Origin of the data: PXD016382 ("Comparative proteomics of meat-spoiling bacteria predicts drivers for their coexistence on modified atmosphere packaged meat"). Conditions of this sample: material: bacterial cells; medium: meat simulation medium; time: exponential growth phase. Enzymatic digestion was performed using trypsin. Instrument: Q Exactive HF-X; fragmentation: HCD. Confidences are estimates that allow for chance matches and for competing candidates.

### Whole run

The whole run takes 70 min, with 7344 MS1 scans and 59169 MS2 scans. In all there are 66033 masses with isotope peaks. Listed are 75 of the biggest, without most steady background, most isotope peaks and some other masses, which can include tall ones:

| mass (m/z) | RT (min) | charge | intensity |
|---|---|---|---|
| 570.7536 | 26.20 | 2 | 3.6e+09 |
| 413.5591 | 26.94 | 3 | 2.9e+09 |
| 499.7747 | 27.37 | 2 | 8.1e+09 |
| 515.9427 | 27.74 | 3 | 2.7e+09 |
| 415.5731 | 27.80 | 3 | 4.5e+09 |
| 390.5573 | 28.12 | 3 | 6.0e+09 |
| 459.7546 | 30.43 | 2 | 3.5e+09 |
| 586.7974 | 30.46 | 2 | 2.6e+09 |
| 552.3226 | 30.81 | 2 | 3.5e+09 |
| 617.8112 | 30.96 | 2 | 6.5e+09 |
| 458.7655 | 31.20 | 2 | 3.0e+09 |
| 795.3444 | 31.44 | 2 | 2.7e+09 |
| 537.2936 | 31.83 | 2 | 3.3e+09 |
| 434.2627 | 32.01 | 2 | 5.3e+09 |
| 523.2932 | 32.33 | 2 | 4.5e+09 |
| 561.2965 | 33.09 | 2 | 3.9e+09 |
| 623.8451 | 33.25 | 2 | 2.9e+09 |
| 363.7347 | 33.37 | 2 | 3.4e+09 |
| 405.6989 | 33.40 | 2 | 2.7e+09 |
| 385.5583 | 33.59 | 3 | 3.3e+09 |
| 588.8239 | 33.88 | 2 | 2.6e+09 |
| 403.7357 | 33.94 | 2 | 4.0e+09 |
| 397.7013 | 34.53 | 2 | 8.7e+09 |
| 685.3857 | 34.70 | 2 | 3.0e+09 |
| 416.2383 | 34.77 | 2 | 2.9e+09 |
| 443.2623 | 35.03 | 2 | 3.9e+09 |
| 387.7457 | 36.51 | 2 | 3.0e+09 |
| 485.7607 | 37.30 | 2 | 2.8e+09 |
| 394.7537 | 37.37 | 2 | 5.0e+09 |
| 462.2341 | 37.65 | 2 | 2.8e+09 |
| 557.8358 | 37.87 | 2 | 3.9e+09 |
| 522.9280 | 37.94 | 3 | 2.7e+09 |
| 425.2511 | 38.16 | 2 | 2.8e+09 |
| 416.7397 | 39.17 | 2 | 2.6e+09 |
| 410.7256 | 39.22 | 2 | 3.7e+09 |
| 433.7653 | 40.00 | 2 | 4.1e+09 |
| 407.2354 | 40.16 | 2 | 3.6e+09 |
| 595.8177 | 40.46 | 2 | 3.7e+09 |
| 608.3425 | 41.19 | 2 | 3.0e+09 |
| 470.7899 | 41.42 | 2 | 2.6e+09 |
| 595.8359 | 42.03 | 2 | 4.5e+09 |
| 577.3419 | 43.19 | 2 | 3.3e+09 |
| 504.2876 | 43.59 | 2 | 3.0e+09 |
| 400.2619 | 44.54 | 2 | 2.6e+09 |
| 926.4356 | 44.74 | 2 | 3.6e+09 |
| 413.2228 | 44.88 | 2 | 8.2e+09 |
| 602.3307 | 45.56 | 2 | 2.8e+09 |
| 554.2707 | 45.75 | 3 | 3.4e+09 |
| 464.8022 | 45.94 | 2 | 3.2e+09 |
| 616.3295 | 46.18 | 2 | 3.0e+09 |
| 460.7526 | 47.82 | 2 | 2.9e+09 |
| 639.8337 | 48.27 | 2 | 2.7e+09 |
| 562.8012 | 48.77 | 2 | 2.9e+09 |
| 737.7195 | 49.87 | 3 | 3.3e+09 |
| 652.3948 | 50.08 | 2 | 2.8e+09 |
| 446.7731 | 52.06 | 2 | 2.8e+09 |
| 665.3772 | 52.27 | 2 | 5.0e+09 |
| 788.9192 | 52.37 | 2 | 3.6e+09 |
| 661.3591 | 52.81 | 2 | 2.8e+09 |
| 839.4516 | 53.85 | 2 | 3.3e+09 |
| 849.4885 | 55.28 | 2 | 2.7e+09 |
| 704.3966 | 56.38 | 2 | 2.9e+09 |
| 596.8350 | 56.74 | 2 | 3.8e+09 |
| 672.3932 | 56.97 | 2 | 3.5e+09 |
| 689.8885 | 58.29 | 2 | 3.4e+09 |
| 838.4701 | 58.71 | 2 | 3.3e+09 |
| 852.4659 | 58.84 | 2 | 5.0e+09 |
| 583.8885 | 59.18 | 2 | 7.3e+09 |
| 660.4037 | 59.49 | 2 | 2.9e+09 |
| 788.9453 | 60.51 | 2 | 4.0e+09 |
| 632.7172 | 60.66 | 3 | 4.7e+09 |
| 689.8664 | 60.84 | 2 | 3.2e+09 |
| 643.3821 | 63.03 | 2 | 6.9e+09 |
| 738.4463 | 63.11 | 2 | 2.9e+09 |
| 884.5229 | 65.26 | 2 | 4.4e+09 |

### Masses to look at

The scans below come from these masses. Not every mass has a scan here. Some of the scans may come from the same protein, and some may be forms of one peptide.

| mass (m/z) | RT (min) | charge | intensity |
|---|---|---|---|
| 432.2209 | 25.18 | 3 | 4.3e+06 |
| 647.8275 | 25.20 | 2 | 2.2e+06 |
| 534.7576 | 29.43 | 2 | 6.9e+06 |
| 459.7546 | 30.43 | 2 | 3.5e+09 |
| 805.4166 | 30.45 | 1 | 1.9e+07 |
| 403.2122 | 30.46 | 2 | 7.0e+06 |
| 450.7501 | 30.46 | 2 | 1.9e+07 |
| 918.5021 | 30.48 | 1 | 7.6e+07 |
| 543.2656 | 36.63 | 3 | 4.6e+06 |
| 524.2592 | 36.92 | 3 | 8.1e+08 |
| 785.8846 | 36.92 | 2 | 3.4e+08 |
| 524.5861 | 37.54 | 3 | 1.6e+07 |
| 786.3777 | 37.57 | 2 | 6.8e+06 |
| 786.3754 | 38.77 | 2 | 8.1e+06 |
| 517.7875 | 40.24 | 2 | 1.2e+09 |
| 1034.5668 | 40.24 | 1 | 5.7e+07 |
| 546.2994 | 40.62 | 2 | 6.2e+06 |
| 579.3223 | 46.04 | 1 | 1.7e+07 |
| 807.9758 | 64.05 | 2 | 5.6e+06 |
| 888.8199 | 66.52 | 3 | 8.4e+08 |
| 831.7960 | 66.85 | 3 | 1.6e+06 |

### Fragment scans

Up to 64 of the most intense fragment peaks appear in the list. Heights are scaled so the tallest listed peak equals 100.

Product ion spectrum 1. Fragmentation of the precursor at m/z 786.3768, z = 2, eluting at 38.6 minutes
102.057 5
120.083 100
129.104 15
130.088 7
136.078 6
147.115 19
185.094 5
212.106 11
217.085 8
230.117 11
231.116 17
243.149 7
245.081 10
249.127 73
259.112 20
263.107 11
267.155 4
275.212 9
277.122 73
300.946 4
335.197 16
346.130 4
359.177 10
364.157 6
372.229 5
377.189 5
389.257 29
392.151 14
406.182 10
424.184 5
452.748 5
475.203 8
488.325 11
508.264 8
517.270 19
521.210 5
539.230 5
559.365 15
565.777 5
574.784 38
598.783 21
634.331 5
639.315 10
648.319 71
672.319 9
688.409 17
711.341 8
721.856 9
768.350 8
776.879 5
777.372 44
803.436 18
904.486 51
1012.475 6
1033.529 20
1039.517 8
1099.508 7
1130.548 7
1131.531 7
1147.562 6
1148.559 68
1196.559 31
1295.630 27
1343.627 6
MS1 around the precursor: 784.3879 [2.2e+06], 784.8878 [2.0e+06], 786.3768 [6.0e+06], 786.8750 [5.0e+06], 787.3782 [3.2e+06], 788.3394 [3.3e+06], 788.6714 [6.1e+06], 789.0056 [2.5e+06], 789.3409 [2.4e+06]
Shortlist: {"EFFN(deam)ETDEAVNKK": 0.99}
Annotated peaks: {"102.057": "a(1)+", "120.083": "imm. F", "129.104": "y(1)-H2O+", "130.088": "y(1)-NH3+", "147.115": "y(1)+", "217.085": "TD internal", "243.149": "NK internal", "245.081": "N(deam)E internal", "249.127": "a(2)+", "259.112": "b(2)-H2O+", "263.107": "FN(deam) internal", "275.212": "y(2)+", "277.122": "b(2)+", "346.130": "N(deam)ET internal", "372.229": "y(3)-NH3+", "389.257": "y(3)+", "392.151": "FN(deam)E internal", "406.182": "b(3)-H2O+", "452.748": "y(8)++", "488.325": "y(4)+", "508.264": "y(9)-H2O++", "517.270": "y(9)++", "521.210": "b(4)-H2O+", "559.365": "y(5)+", "565.777": "y(10)-H2O++", "574.784": "y(10)++", "639.315": "y(11)-H2O++", "648.319": "y(11)++", "688.409": "y(6)+", "721.856": "y(12)++", "777.372": "precursor-H2O++", "803.436": "y(7)+", "904.486": "y(8)+", "1033.529": "y(9)+", "1130.548": "y(10)-H2O+", "1131.531": "y(10)-NH3+", "1148.559": "y(10)+", "1295.630": "y(11)+"}

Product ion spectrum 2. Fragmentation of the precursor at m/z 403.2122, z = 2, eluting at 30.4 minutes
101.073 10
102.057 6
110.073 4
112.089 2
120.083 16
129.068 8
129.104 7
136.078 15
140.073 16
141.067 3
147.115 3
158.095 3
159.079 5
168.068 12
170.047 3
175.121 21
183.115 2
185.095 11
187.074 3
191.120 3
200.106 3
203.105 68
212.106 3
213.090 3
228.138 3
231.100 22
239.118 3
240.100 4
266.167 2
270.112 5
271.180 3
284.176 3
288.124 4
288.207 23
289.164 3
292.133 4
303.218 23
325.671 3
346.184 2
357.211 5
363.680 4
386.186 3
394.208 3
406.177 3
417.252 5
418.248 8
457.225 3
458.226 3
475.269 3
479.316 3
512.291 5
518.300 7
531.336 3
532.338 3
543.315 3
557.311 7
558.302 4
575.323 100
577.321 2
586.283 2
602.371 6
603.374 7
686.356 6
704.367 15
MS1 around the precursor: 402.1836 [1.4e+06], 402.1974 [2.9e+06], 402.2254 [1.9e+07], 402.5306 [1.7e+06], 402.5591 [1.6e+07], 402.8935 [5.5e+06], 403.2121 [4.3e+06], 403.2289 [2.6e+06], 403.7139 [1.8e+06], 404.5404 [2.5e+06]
Shortlist: {"TEGTELR": 0.99}
Annotated peaks: {"102.057": "imm. E", "112.089": "imm. R-NH3", "141.067": "GT-H2O internal", "158.095": "y(1)-NH3+", "159.079": "GT internal", "175.121": "y(1)+", "187.074": "EG internal", "203.105": "a(2)+", "213.090": "b(2)-H2O+", "231.100": "b(2)+", "270.112": "b(3)-H2O+", "271.180": "y(2)-NH3+", "288.124": "b(3)+", "288.207": "y(2)+", "394.208": "precursor-H2O++", "417.252": "y(3)+", "518.300": "y(4)+", "557.311": "y(5)-H2O+", "575.323": "y(5)+", "686.356": "y(6)-H2O+", "704.367": "y(6)+"}

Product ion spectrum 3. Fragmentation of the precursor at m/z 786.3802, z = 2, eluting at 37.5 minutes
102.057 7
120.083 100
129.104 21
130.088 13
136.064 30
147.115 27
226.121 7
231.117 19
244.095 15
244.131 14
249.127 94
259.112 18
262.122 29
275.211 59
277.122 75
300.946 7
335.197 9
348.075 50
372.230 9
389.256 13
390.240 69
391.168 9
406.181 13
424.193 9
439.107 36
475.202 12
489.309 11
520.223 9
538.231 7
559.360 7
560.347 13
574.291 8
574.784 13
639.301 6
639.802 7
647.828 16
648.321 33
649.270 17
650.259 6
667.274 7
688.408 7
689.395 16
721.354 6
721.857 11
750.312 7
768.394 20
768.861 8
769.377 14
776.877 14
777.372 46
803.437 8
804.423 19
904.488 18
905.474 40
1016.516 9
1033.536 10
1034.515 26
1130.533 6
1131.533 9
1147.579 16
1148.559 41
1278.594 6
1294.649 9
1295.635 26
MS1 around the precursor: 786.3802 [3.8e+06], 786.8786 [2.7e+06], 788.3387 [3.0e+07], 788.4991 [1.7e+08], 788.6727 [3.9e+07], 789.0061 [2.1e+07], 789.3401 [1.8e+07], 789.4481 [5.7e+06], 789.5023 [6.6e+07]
The same precursor as scan 1. A modification may sit on another residue here, which would move the fragments between the two sites. Shared peaks include that scan's b(2)+, y(1)+, y(2)+, y(10)+, y(10)++, y(11)+, y(11)++ and y(12)++.
Shortlist: {"EFFNETDEAVN(deam)KK": 0.98}
Annotated peaks: {"102.057": "a(1)+", "120.083": "imm. F", "129.104": "y(1)-H2O+", "130.088": "y(1)-NH3+", "147.115": "y(1)+", "244.095": "NE internal", "244.131": "N(deam)K internal", "249.127": "a(2)+", "259.112": "b(2)-H2O+", "262.122": "FN internal", "275.211": "y(2)+", "277.122": "b(2)+", "372.230": "y(3)-H2O+", "390.240": "y(3)+", "391.168": "FNE internal", "406.181": "b(3)-H2O+", "424.193": "b(3)+", "489.309": "y(4)+", "520.223": "b(4)-H2O+", "538.231": "b(4)+", "560.347": "y(5)+", "574.784": "y(10)++", "639.802": "y(11)-NH3++", "648.321": "y(11)++", "649.270": "b(5)-H2O+", "650.259": "b(5)-NH3+", "689.395": "y(6)+", "721.857": "y(12)++", "777.372": "precursor-H2O++", "804.423": "y(7)+", "905.474": "y(8)+", "1034.515": "y(9)+", "1131.533": "y(10)-NH3+", "1148.559": "y(10)+", "1278.594": "y(11)-NH3+", "1295.635": "y(11)+"}

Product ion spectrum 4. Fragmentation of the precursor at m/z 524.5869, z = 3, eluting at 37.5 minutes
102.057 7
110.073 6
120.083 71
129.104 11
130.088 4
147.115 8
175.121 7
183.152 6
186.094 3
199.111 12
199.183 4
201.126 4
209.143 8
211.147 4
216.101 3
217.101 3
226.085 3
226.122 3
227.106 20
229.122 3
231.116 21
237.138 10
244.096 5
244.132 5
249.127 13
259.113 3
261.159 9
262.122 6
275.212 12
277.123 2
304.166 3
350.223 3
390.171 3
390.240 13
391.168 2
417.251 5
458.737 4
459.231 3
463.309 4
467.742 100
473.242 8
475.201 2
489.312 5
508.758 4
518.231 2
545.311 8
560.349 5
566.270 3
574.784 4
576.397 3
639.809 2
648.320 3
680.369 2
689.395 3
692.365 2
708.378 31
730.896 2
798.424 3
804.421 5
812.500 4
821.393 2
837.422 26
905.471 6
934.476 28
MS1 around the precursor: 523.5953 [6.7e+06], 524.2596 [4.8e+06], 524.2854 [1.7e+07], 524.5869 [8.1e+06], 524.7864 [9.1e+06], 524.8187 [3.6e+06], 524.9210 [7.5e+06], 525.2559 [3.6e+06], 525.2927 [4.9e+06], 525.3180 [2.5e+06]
The same neutral mass as scan 1, at another charge. A modification may sit on another residue here, which would move the fragments between the two sites. The peaks in common include scan 1's b(2)+, y(1)+, y(2)+, y(10)++ and y(11)++.
Shortlist: {"EFFNETDEAVN(deam)KK": 0.99}
Annotated peaks: {"102.057": "a(1)+", "120.083": "imm. F", "129.104": "y(1)-H2O+", "130.088": "y(1)-NH3+", "147.115": "y(1)+", "249.127": "a(2)+", "259.113": "b(2)-H2O+", "275.212": "y(2)+", "277.123": "b(2)+", "390.240": "y(3)+", "391.168": "FNE internal", "489.312": "y(4)+", "508.758": "y(9)-H2O++", "560.349": "y(5)+", "566.270": "y(10)-NH3++", "574.784": "y(10)++", "639.809": "y(11)-NH3++", "648.320": "y(11)++", "689.395": "y(6)+", "804.421": "y(7)+", "905.471": "y(8)+"}

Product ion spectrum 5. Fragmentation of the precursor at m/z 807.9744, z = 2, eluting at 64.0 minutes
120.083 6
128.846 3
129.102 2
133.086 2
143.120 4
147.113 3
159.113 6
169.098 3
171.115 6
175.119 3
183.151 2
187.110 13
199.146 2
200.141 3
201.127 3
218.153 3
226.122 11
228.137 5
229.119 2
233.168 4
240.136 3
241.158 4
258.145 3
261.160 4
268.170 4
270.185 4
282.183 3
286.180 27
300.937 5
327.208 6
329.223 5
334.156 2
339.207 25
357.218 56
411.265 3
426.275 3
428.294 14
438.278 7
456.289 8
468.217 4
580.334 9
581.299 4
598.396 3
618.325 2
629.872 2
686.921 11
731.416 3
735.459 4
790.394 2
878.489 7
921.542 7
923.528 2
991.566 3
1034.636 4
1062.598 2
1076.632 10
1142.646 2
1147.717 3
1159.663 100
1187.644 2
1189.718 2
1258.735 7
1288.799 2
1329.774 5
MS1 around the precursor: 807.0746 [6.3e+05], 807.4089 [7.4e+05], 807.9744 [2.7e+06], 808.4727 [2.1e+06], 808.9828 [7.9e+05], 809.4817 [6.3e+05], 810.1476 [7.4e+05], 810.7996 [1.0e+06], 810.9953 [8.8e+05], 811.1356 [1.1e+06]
Shortlist: {"SVVAVPALFLQEVSR": 0.99}
Annotated peaks: {"120.083": "imm. F", "143.120": "VA-CO internal", "159.113": "a(2)+", "169.098": "b(2)-H2O+", "171.115": "VA internal", "175.119": "y(1)+", "187.110": "b(2)+", "199.146": "VV internal", "201.127": "EV-CO internal", "229.119": "EV internal", "268.170": "b(3)-H2O+", "270.185": "VVA internal", "282.183": "PAL internal", "286.180": "b(3)+", "329.223": "a(4)+", "339.207": "b(4)-H2O+", "357.218": "b(4)+", "428.294": "a(5)+", "438.278": "b(5)-H2O+", "456.289": "b(5)+", "580.334": "y(10)++", "618.325": "y(5)+", "629.872": "y(11)++", "731.416": "y(6)+", "878.489": "y(7)+", "991.566": "y(8)+", "1062.598": "y(9)+", "1142.646": "y(10)-NH3+", "1159.663": "y(10)+", "1258.735": "y(11)+", "1329.774": "y(12)+"}

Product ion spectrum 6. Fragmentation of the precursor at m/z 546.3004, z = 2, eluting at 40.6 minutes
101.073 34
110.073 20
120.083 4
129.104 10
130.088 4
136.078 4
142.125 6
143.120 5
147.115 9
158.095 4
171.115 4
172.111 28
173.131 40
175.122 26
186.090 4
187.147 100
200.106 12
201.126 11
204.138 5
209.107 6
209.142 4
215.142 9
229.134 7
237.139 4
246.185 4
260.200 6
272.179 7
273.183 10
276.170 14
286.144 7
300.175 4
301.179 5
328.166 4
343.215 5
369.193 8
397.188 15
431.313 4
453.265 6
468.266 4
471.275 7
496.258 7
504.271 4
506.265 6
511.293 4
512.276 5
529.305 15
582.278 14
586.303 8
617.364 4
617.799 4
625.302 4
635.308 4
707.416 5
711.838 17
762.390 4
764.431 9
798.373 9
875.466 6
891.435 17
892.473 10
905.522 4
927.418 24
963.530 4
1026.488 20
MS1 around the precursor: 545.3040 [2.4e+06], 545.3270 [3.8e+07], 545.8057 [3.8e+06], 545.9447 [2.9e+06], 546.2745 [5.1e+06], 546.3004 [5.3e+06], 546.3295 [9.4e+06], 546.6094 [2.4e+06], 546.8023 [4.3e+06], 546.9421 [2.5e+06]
Shortlist: {"(cam)-AAQFIEEVK": 0.70}
Annotated peaks: {"101.073": "a(1)+", "120.083": "imm. F", "129.104": "y(1)-H2O+", "130.088": "y(1)-NH3+", "147.115": "y(1)+", "172.111": "a(2)+", "200.106": "b(2)+", "246.185": "y(2)+", "300.175": "y(5)-H2O++", "328.166": "b(3)+", "504.271": "y(4)+", "617.364": "y(5)+", "764.431": "y(6)+", "875.466": "y(7)-NH3+", "963.530": "y(8)+"}

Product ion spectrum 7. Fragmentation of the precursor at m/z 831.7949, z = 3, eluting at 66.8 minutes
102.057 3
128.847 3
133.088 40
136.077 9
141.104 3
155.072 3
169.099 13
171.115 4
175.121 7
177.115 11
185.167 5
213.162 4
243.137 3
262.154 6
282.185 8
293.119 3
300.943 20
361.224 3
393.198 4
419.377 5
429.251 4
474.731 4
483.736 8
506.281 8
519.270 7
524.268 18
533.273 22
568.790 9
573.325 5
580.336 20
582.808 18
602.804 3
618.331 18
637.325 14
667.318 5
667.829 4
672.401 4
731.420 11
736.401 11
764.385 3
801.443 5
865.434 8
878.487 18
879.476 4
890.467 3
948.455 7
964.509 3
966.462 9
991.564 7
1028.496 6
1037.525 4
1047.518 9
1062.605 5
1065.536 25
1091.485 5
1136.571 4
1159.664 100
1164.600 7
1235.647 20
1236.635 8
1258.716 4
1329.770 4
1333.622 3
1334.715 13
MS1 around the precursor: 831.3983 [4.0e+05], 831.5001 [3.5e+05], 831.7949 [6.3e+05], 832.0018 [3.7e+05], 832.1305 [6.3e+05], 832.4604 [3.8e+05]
Compared with scan 5, the neutral mass is about 878.43 Da heavier. Recurring here: scan 5's y(6)+, y(7)+, y(8)+, y(9)+, y(10)+, y(10)++, y(11)+ and y(12)+. Moved by the same mass: scan 5's b(2)+ to 1065.536 (b(10)+ here), b(3)+ to 1164.600 (b(11)+ here), b(4)+ to 1235.647 (b(12)+ here), b(5)+ to 1334.715 (b(13)+ here).
Shortlist: {"VPSHTEIDSVVAVPALFLQEVSR": 0.99}
Annotated peaks: {"102.057": "imm. E", "141.104": "PA-CO internal", "169.099": "PA internal", "171.115": "VA internal", "175.121": "y(1)+", "243.137": "EI internal", "262.154": "y(2)+", "282.185": "PAL internal", "361.224": "y(3)+", "474.731": "b(9)-H2O++", "483.736": "b(9)++", "524.268": "b(10)-H2O++", "533.273": "b(10)++", "580.336": "y(10)++", "582.808": "b(11)++", "618.331": "y(5)+", "731.420": "y(6)+", "878.487": "y(7)+", "948.455": "b(9)-H2O+", "966.462": "b(9)+", "991.564": "y(8)+", "1047.518": "b(10)-H2O+", "1062.605": "y(9)+", "1065.536": "b(10)+", "1159.664": "y(10)+", "1164.600": "b(11)+", "1235.647": "b(12)+", "1258.716": "y(11)+", "1329.770": "y(12)+", "1334.715": "b(13)+"}

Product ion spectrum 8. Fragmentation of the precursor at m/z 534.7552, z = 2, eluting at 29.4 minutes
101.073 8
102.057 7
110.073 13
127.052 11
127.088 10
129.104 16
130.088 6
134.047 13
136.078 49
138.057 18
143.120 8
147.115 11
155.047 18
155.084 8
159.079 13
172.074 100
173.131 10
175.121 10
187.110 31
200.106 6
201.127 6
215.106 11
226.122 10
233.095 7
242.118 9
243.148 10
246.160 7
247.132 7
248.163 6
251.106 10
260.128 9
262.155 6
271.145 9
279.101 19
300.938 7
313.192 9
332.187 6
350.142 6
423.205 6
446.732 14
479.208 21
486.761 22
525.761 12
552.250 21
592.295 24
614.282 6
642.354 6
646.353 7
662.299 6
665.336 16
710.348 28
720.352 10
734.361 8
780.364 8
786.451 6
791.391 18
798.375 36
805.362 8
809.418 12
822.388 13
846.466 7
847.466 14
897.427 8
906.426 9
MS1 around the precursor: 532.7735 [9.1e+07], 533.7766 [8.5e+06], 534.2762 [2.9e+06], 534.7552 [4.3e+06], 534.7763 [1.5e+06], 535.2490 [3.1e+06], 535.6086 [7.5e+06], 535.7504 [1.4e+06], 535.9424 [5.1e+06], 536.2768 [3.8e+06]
Shortlist: {"GNVPSHTEID": 0.90}
Annotated peaks: {"102.057": "imm. E", "110.073": "imm. H", "134.047": "y(1)+", "155.047": "b(2)-NH3+", "172.074": "b(2)+", "243.148": "a(3)+", "247.132": "y(2)+", "271.145": "b(3)+", "423.205": "PSHT internal", "525.761": "precursor-H2O++", "552.250": "PSHTE internal", "592.295": "b(6)+", "614.282": "y(5)+", "665.336": "PSHTEI internal", "780.364": "y(7)-H2O+", "798.375": "y(7)+", "805.362": "b(8)-NH3+", "822.388": "b(8)+"}

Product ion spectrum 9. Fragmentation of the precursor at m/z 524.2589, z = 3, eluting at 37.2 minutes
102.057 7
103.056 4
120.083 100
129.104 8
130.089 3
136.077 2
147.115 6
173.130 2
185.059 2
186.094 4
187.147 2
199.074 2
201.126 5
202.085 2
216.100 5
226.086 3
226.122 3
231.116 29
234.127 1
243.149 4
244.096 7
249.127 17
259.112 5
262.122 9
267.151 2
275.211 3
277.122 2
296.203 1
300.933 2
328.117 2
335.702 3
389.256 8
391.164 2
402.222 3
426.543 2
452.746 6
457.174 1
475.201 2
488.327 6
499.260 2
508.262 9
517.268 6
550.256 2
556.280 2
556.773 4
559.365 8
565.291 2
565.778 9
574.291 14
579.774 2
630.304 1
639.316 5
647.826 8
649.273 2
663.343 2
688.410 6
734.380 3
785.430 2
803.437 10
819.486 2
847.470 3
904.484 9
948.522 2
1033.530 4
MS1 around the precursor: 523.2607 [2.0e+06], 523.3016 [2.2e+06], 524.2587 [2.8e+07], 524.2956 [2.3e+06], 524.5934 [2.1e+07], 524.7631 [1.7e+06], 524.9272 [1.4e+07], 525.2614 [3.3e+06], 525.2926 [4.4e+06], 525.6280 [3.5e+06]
Compared with scan 4, the neutral mass is about 0.98 Da lighter. The peaks in common include that scan's b(2)+, y(1)+ and y(2)+. Moved by the same mass: that scan's y(3)+ to 389.256, y(4)+ to 488.327, y(5)+ to 559.365, y(6)+ to 688.410, y(7)+ to 803.437.
Shortlist: {"EFFNETDEAVNKK": 0.99}
Annotated peaks: {"102.057": "a(1)+", "120.083": "imm. F", "129.104": "y(1)-H2O+", "130.089": "y(1)-NH3+", "147.115": "y(1)+", "216.100": "NE-CO internal", "226.086": "NE-H2O internal", "234.127": "FN-CO internal", "243.149": "NK internal", "244.096": "NE internal", "249.127": "a(2)+", "259.112": "b(2)-H2O+", "262.122": "FN internal", "275.211": "y(2)+", "277.122": "b(2)+", "335.702": "y(6)-H2O++", "389.256": "y(3)+", "391.164": "FNE internal", "402.222": "y(7)++", "452.746": "y(8)++", "488.327": "y(4)+", "508.262": "y(9)-H2O++", "517.268": "y(9)++", "559.365": "y(5)+", "565.291": "y(10)-H2O++", "565.778": "y(10)-NH3++", "574.291": "y(10)++", "639.316": "y(11)-NH3++", "647.826": "y(11)++", "649.273": "b(5)-H2O+", "688.410": "y(6)+", "785.430": "y(7)-H2O+", "803.437": "y(7)+", "904.484": "y(8)+", "1033.530": "y(9)+"}

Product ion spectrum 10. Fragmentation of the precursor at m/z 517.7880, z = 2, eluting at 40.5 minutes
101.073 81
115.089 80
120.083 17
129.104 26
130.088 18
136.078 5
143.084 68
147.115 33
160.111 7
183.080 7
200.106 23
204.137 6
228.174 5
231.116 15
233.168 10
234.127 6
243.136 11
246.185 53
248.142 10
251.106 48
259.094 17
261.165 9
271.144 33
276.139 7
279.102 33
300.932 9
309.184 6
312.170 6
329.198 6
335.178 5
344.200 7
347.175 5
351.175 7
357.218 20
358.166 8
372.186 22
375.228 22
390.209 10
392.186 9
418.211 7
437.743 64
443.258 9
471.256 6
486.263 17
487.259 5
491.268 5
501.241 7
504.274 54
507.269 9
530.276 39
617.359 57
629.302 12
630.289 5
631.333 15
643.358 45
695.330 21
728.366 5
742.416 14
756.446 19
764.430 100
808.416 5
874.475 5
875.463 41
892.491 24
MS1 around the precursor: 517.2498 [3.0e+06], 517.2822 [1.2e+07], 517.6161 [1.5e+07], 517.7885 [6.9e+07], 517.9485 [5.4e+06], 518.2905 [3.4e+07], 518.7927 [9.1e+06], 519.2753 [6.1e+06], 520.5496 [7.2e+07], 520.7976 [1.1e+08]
Shortlist: {"AAQFIEEVK": 0.99}
Annotated peaks: {"101.073": "imm. Q", "115.089": "a(2)+", "120.083": "imm. F", "129.104": "y(1)-H2O+", "130.088": "y(1)-NH3+", "143.084": "b(2)+", "147.115": "y(1)+", "200.106": "AQ internal", "228.174": "y(2)-H2O+", "233.168": "FI-CO internal", "243.136": "IE internal", "246.185": "y(2)+", "248.142": "QF-CO internal", "259.094": "EE internal", "261.165": "FI internal", "271.144": "b(3)+", "276.139": "QF internal", "309.184": "y(5)++", "347.175": "AQF internal", "357.218": "y(3)-H2O+", "358.166": "EEV internal", "375.228": "y(3)+", "390.209": "FIE internal", "418.211": "b(4)+", "437.743": "y(7)-H2O++", "486.263": "y(4)-H2O+", "504.274": "y(4)+", "617.359": "y(5)+", "764.430": "y(6)+", "874.475": "y(7)-H2O+", "875.463": "y(7)-NH3+", "892.491": "y(7)+"}

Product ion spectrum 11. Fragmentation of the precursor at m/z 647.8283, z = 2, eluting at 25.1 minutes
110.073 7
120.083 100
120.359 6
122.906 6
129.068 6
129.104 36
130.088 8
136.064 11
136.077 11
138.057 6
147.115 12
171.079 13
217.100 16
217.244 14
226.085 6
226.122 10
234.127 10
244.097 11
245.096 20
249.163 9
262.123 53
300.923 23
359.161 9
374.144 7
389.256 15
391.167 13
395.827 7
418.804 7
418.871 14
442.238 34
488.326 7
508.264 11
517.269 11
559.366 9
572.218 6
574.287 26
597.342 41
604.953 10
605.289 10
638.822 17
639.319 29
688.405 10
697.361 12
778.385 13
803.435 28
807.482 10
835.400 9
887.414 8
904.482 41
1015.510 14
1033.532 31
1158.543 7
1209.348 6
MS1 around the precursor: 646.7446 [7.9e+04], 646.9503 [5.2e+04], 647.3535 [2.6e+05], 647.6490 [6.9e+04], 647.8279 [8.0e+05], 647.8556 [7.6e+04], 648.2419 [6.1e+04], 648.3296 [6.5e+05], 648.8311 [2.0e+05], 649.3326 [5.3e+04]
Against scan 9, the neutral mass is about 276.11 Da lighter. Recurring here: that scan's y(4)+, y(5)+, y(6)+, y(7)+, y(8)+, y(9)+, y(9)++ and y(10)++.
Shortlist: {"FNETDEAVNKK": 0.99}
Annotated peaks: {"120.083": "imm. F", "129.104": "y(1)-H2O+", "130.088": "y(1)-NH3+", "147.115": "y(1)+", "226.085": "NE-H2O internal", "234.127": "a(2)+", "244.097": "NE internal", "245.096": "b(2)-NH3+", "262.123": "b(2)+", "374.144": "b(3)-NH3+", "389.256": "y(3)+", "391.167": "b(3)+", "488.326": "y(4)+", "508.264": "y(9)-H2O++", "517.269": "y(9)++", "559.366": "y(5)+", "574.287": "y(10)++", "638.822": "precursor-H2O++", "639.319": "precursor-NH3++", "688.405": "y(6)+", "803.435": "y(7)+", "904.482": "y(8)+", "1015.510": "y(9)-H2O+", "1033.532": "y(9)+"}

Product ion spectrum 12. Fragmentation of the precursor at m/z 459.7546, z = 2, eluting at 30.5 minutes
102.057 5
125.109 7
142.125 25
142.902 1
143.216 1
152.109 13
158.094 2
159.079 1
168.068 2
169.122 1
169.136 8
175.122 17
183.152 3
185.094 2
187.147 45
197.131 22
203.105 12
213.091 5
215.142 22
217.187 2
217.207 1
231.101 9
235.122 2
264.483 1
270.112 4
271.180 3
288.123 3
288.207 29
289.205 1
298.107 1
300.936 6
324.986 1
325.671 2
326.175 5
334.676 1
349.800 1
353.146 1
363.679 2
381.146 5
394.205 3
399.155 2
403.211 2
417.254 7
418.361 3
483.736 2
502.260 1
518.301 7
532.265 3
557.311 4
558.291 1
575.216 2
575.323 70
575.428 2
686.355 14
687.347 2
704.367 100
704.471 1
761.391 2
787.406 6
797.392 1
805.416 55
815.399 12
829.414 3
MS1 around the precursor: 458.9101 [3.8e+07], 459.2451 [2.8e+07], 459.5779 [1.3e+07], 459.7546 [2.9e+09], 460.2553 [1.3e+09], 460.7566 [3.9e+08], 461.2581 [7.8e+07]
Compared with scan 2, the neutral mass is about 113.08 Da heavier. The two peak together, so the shorter may have broken off the longer in the ion source. Shared peaks include scan 2's y(1)+, y(2)+, y(3)+, y(4)+, y(5)+ and y(6)+.
Shortlist: {"LTEGTELR": 0.99}
Annotated peaks: {"102.057": "imm. E", "158.094": "y(1)-NH3+", "159.079": "GT internal", "175.122": "y(1)+", "187.147": "a(2)+", "197.131": "b(2)-H2O+", "203.105": "TE-CO internal", "213.091": "TE-H2O internal", "215.142": "b(2)+", "231.101": "TE internal", "270.112": "TEG-H2O internal", "271.180": "y(2)-NH3+", "288.123": "TEG internal", "288.207": "y(2)+", "326.175": "b(3)-H2O+", "394.205": "y(7)-H2O++", "403.211": "y(7)++", "417.254": "y(3)+", "502.260": "b(5)+", "518.301": "y(4)+", "557.311": "y(5)-H2O+", "558.291": "y(5)-NH3+", "575.323": "y(5)+", "686.355": "y(6)-H2O+", "687.347": "y(6)-NH3+", "704.367": "y(6)+", "787.406": "y(7)-H2O+", "805.416": "y(7)+"}

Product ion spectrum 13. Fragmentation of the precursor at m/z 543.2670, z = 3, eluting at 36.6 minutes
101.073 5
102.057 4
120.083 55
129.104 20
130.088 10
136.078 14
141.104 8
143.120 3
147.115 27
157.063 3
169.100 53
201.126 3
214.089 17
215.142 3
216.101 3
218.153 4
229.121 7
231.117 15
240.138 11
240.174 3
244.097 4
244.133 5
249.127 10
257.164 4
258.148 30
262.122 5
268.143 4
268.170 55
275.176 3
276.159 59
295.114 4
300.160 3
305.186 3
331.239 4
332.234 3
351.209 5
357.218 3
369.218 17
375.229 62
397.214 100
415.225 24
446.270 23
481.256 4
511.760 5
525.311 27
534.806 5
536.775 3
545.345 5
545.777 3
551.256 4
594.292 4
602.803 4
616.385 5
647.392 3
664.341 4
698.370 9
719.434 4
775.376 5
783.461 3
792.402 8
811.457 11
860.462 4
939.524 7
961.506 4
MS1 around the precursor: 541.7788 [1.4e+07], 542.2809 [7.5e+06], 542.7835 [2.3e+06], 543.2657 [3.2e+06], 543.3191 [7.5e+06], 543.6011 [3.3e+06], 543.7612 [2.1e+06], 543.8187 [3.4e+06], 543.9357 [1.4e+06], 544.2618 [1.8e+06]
Compared with scan 9, the neutral mass is about 57.02 Da heavier. Recurring here: scan 9's y(1)+. Shifted by that mass: that scan's y(2)+ to 332.234, y(3)+ to 446.270, y(4)+ to 545.345, y(5)+ to 616.385, y(7)+ to 860.462.
Shortlist: {"EFFNETDEAVNK(cam)K": 0.75}
Annotated peaks: {"102.057": "a(1)+", "120.083": "imm. F", "129.104": "y(1)-H2O+", "130.088": "y(1)-NH3+", "147.115": "y(1)+", "249.127": "a(2)+", "300.160": "EAV internal", "332.234": "y(2)+", "446.270": "y(3)+", "481.256": "y(8)++", "536.775": "y(9)-H2O++", "545.345": "y(4)+", "545.777": "y(9)++", "594.292": "y(10)-NH3++", "602.803": "y(10)++", "616.385": "y(5)+", "860.462": "y(7)+", "961.506": "y(8)+"}

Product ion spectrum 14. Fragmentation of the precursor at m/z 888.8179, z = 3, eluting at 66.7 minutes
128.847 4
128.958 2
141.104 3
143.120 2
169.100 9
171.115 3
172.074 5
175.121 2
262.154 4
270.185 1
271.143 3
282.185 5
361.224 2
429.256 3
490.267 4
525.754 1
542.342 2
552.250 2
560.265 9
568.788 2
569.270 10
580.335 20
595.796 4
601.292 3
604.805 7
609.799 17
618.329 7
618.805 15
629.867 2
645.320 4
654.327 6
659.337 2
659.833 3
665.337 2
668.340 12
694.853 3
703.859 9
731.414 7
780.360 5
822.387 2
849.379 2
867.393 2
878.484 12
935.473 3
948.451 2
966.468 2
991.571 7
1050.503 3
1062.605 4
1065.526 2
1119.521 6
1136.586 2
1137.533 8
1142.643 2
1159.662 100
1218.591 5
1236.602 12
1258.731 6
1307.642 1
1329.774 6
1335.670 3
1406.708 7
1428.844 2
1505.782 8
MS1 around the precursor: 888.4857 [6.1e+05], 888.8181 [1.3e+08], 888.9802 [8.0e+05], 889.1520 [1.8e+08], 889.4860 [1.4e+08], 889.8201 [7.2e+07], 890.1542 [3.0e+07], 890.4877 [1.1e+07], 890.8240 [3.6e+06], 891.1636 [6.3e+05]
Against scan 7, the neutral mass is about 171.07 Da heavier. Recurring here: that scan's y(6)+, y(7)+, y(8)+, y(9)+, y(10)+, y(10)++, y(11)+ and y(12)+. Moved by the same mass, divided by the ion's charge: scan 7's b(9)+ to 1137.533 (b(11)+ here), b(9)++ to 569.270 (b(11)++ here), b(10)+ to 1236.602 (b(12)+ here), b(10)++ to 618.805 (b(12)++ here), b(11)+ to 1335.670 (b(13)+ here).
Shortlist: {"GNVPSHTEIDSVVAVPALFLQEVSR": 0.99}
Annotated peaks: {"141.104": "PA-CO internal", "143.120": "VA-CO internal", "169.100": "PA internal", "171.115": "VA internal", "172.074": "b(2)+", "175.121": "y(1)+", "262.154": "y(2)+", "270.185": "VVA internal", "271.143": "b(3)+", "282.185": "PAL internal", "361.224": "y(3)+", "429.256": "PALF internal", "490.267": "y(4)+", "525.754": "b(10)++", "542.342": "PALFL internal", "552.250": "PSHTE internal", "560.265": "b(11)-H2O++", "569.270": "b(11)++", "580.335": "y(10)++", "609.799": "b(12)-H2O++", "618.329": "y(5)+", "618.805": "b(12)++", "629.867": "y(11)++", "659.337": "b(13)-H2O++", "659.833": "b(13)-H2O++ M+1", "665.337": "PSHTEI internal", "668.340": "b(13)++", "694.853": "b(14)-H2O++", "703.859": "b(14)++", "731.414": "y(6)+", "822.387": "b(8)+", "878.484": "y(7)+", "935.473": "b(9)+", "991.571": "y(8)+", "1050.503": "b(10)+", "1062.605": "y(9)+", "1119.521": "b(11)-H2O+", "1137.533": "b(11)+", "1142.643": "y(10)-NH3+", "1159.662": "y(10)+", "1218.591": "b(12)-H2O+", "1236.602": "b(12)+", "1258.731": "y(11)+", "1329.774": "y(12)+", "1335.670": "b(13)+", "1406.708": "b(14)+", "1428.844": "y(13)+", "1505.782": "b(15)+"}

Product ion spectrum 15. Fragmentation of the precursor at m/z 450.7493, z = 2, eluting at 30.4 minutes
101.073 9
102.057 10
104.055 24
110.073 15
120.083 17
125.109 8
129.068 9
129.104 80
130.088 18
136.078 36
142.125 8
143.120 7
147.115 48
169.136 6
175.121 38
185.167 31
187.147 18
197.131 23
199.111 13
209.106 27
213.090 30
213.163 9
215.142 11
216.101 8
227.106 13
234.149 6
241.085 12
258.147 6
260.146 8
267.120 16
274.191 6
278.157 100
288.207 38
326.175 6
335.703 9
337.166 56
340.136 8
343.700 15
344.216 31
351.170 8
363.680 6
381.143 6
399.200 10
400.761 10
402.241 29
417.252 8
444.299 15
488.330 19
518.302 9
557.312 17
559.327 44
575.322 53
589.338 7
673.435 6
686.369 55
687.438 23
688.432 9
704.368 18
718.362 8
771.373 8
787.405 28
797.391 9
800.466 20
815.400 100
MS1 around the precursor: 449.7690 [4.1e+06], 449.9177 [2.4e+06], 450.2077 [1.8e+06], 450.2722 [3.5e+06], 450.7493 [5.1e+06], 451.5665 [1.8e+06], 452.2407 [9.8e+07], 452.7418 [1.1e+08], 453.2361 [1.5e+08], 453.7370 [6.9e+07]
Against scan 12, this peptide measures about 18.01 Da lighter. Recurring here: that scan's y(1)+, y(2)+, y(3)+, y(4)+, y(5)+ and y(6)+. Shifted by that mass: that scan's b(2)+ to 197.131, y(7)+ to 787.405.
Shortlist: {"LT(-h2o)EGTELR": 0.50, "LTE(-h2o)GTELR": 0.40}
Annotated peaks (first sequence): {"102.057": "imm. E", "169.136": "a(2)+", "175.121": "y(1)+", "197.131": "b(2)+", "288.207": "y(2)+", "326.175": "b(3)+", "417.252": "y(3)+", "518.302": "y(4)+", "557.312": "y(5)-H2O+", "575.322": "y(5)+", "704.368": "y(6)+", "787.405": "y(7)+"}

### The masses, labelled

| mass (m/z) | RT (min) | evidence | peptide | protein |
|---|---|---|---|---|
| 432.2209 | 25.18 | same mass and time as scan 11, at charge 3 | FNETDEAVNKK | tpiA |
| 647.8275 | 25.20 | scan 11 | FNETDEAVNKK | tpiA |
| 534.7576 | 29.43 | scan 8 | GNVPSHTEID | tpiA |
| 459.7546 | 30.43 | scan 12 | LTEGTELR | tpiA |
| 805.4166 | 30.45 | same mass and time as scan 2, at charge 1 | TEGTELR | tpiA |
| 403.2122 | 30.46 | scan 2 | TEGTELR | tpiA |
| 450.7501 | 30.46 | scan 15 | LT(-h2o)EGTELR (site uncertain) | tpiA |
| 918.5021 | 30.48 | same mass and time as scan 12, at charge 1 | LTEGTELR | tpiA |
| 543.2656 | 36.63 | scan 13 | EFFNETDEAVNK(cam)K (uncertain) | tpiA, if the peptide is right |
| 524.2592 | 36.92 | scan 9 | EFFNETDEAVNKK | tpiA |
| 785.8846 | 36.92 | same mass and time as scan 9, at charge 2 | EFFNETDEAVNKK | tpiA |
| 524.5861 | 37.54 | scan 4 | EFFNETDEAVN(deam)KK | tpiA |
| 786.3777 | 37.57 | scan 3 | EFFNETDEAVN(deam)KK | tpiA |
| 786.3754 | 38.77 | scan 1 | EFFN(deam)ETDEAVNKK | tpiA |
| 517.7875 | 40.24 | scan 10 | AAQFIEEVK | tpiA |
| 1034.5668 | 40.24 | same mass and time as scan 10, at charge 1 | AAQFIEEVK | tpiA |
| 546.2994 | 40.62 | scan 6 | (cam)-AAQFIEEVK (uncertain) | tpiA, if the peptide is right |
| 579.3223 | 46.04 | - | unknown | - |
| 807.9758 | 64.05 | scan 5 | SVVAVPALFLQEVSR | tpiA |
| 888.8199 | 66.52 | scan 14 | GNVPSHTEIDSVVAVPALFLQEVSR | tpiA |
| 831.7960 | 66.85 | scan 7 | VPSHTEIDSVVAVPALFLQEVSR | tpiA |

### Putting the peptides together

- Scans 1, 2, 3, 4, 5, 7, 8, 9, 10, 11, 12, 14 and 15: 9 peptides of Triosephosphate isomerase (tpiA, A0A1D2K0X9). These scans cover residues 19-60 and 100-112 of its 251 residues. Scans 6 and 13 may belong here too.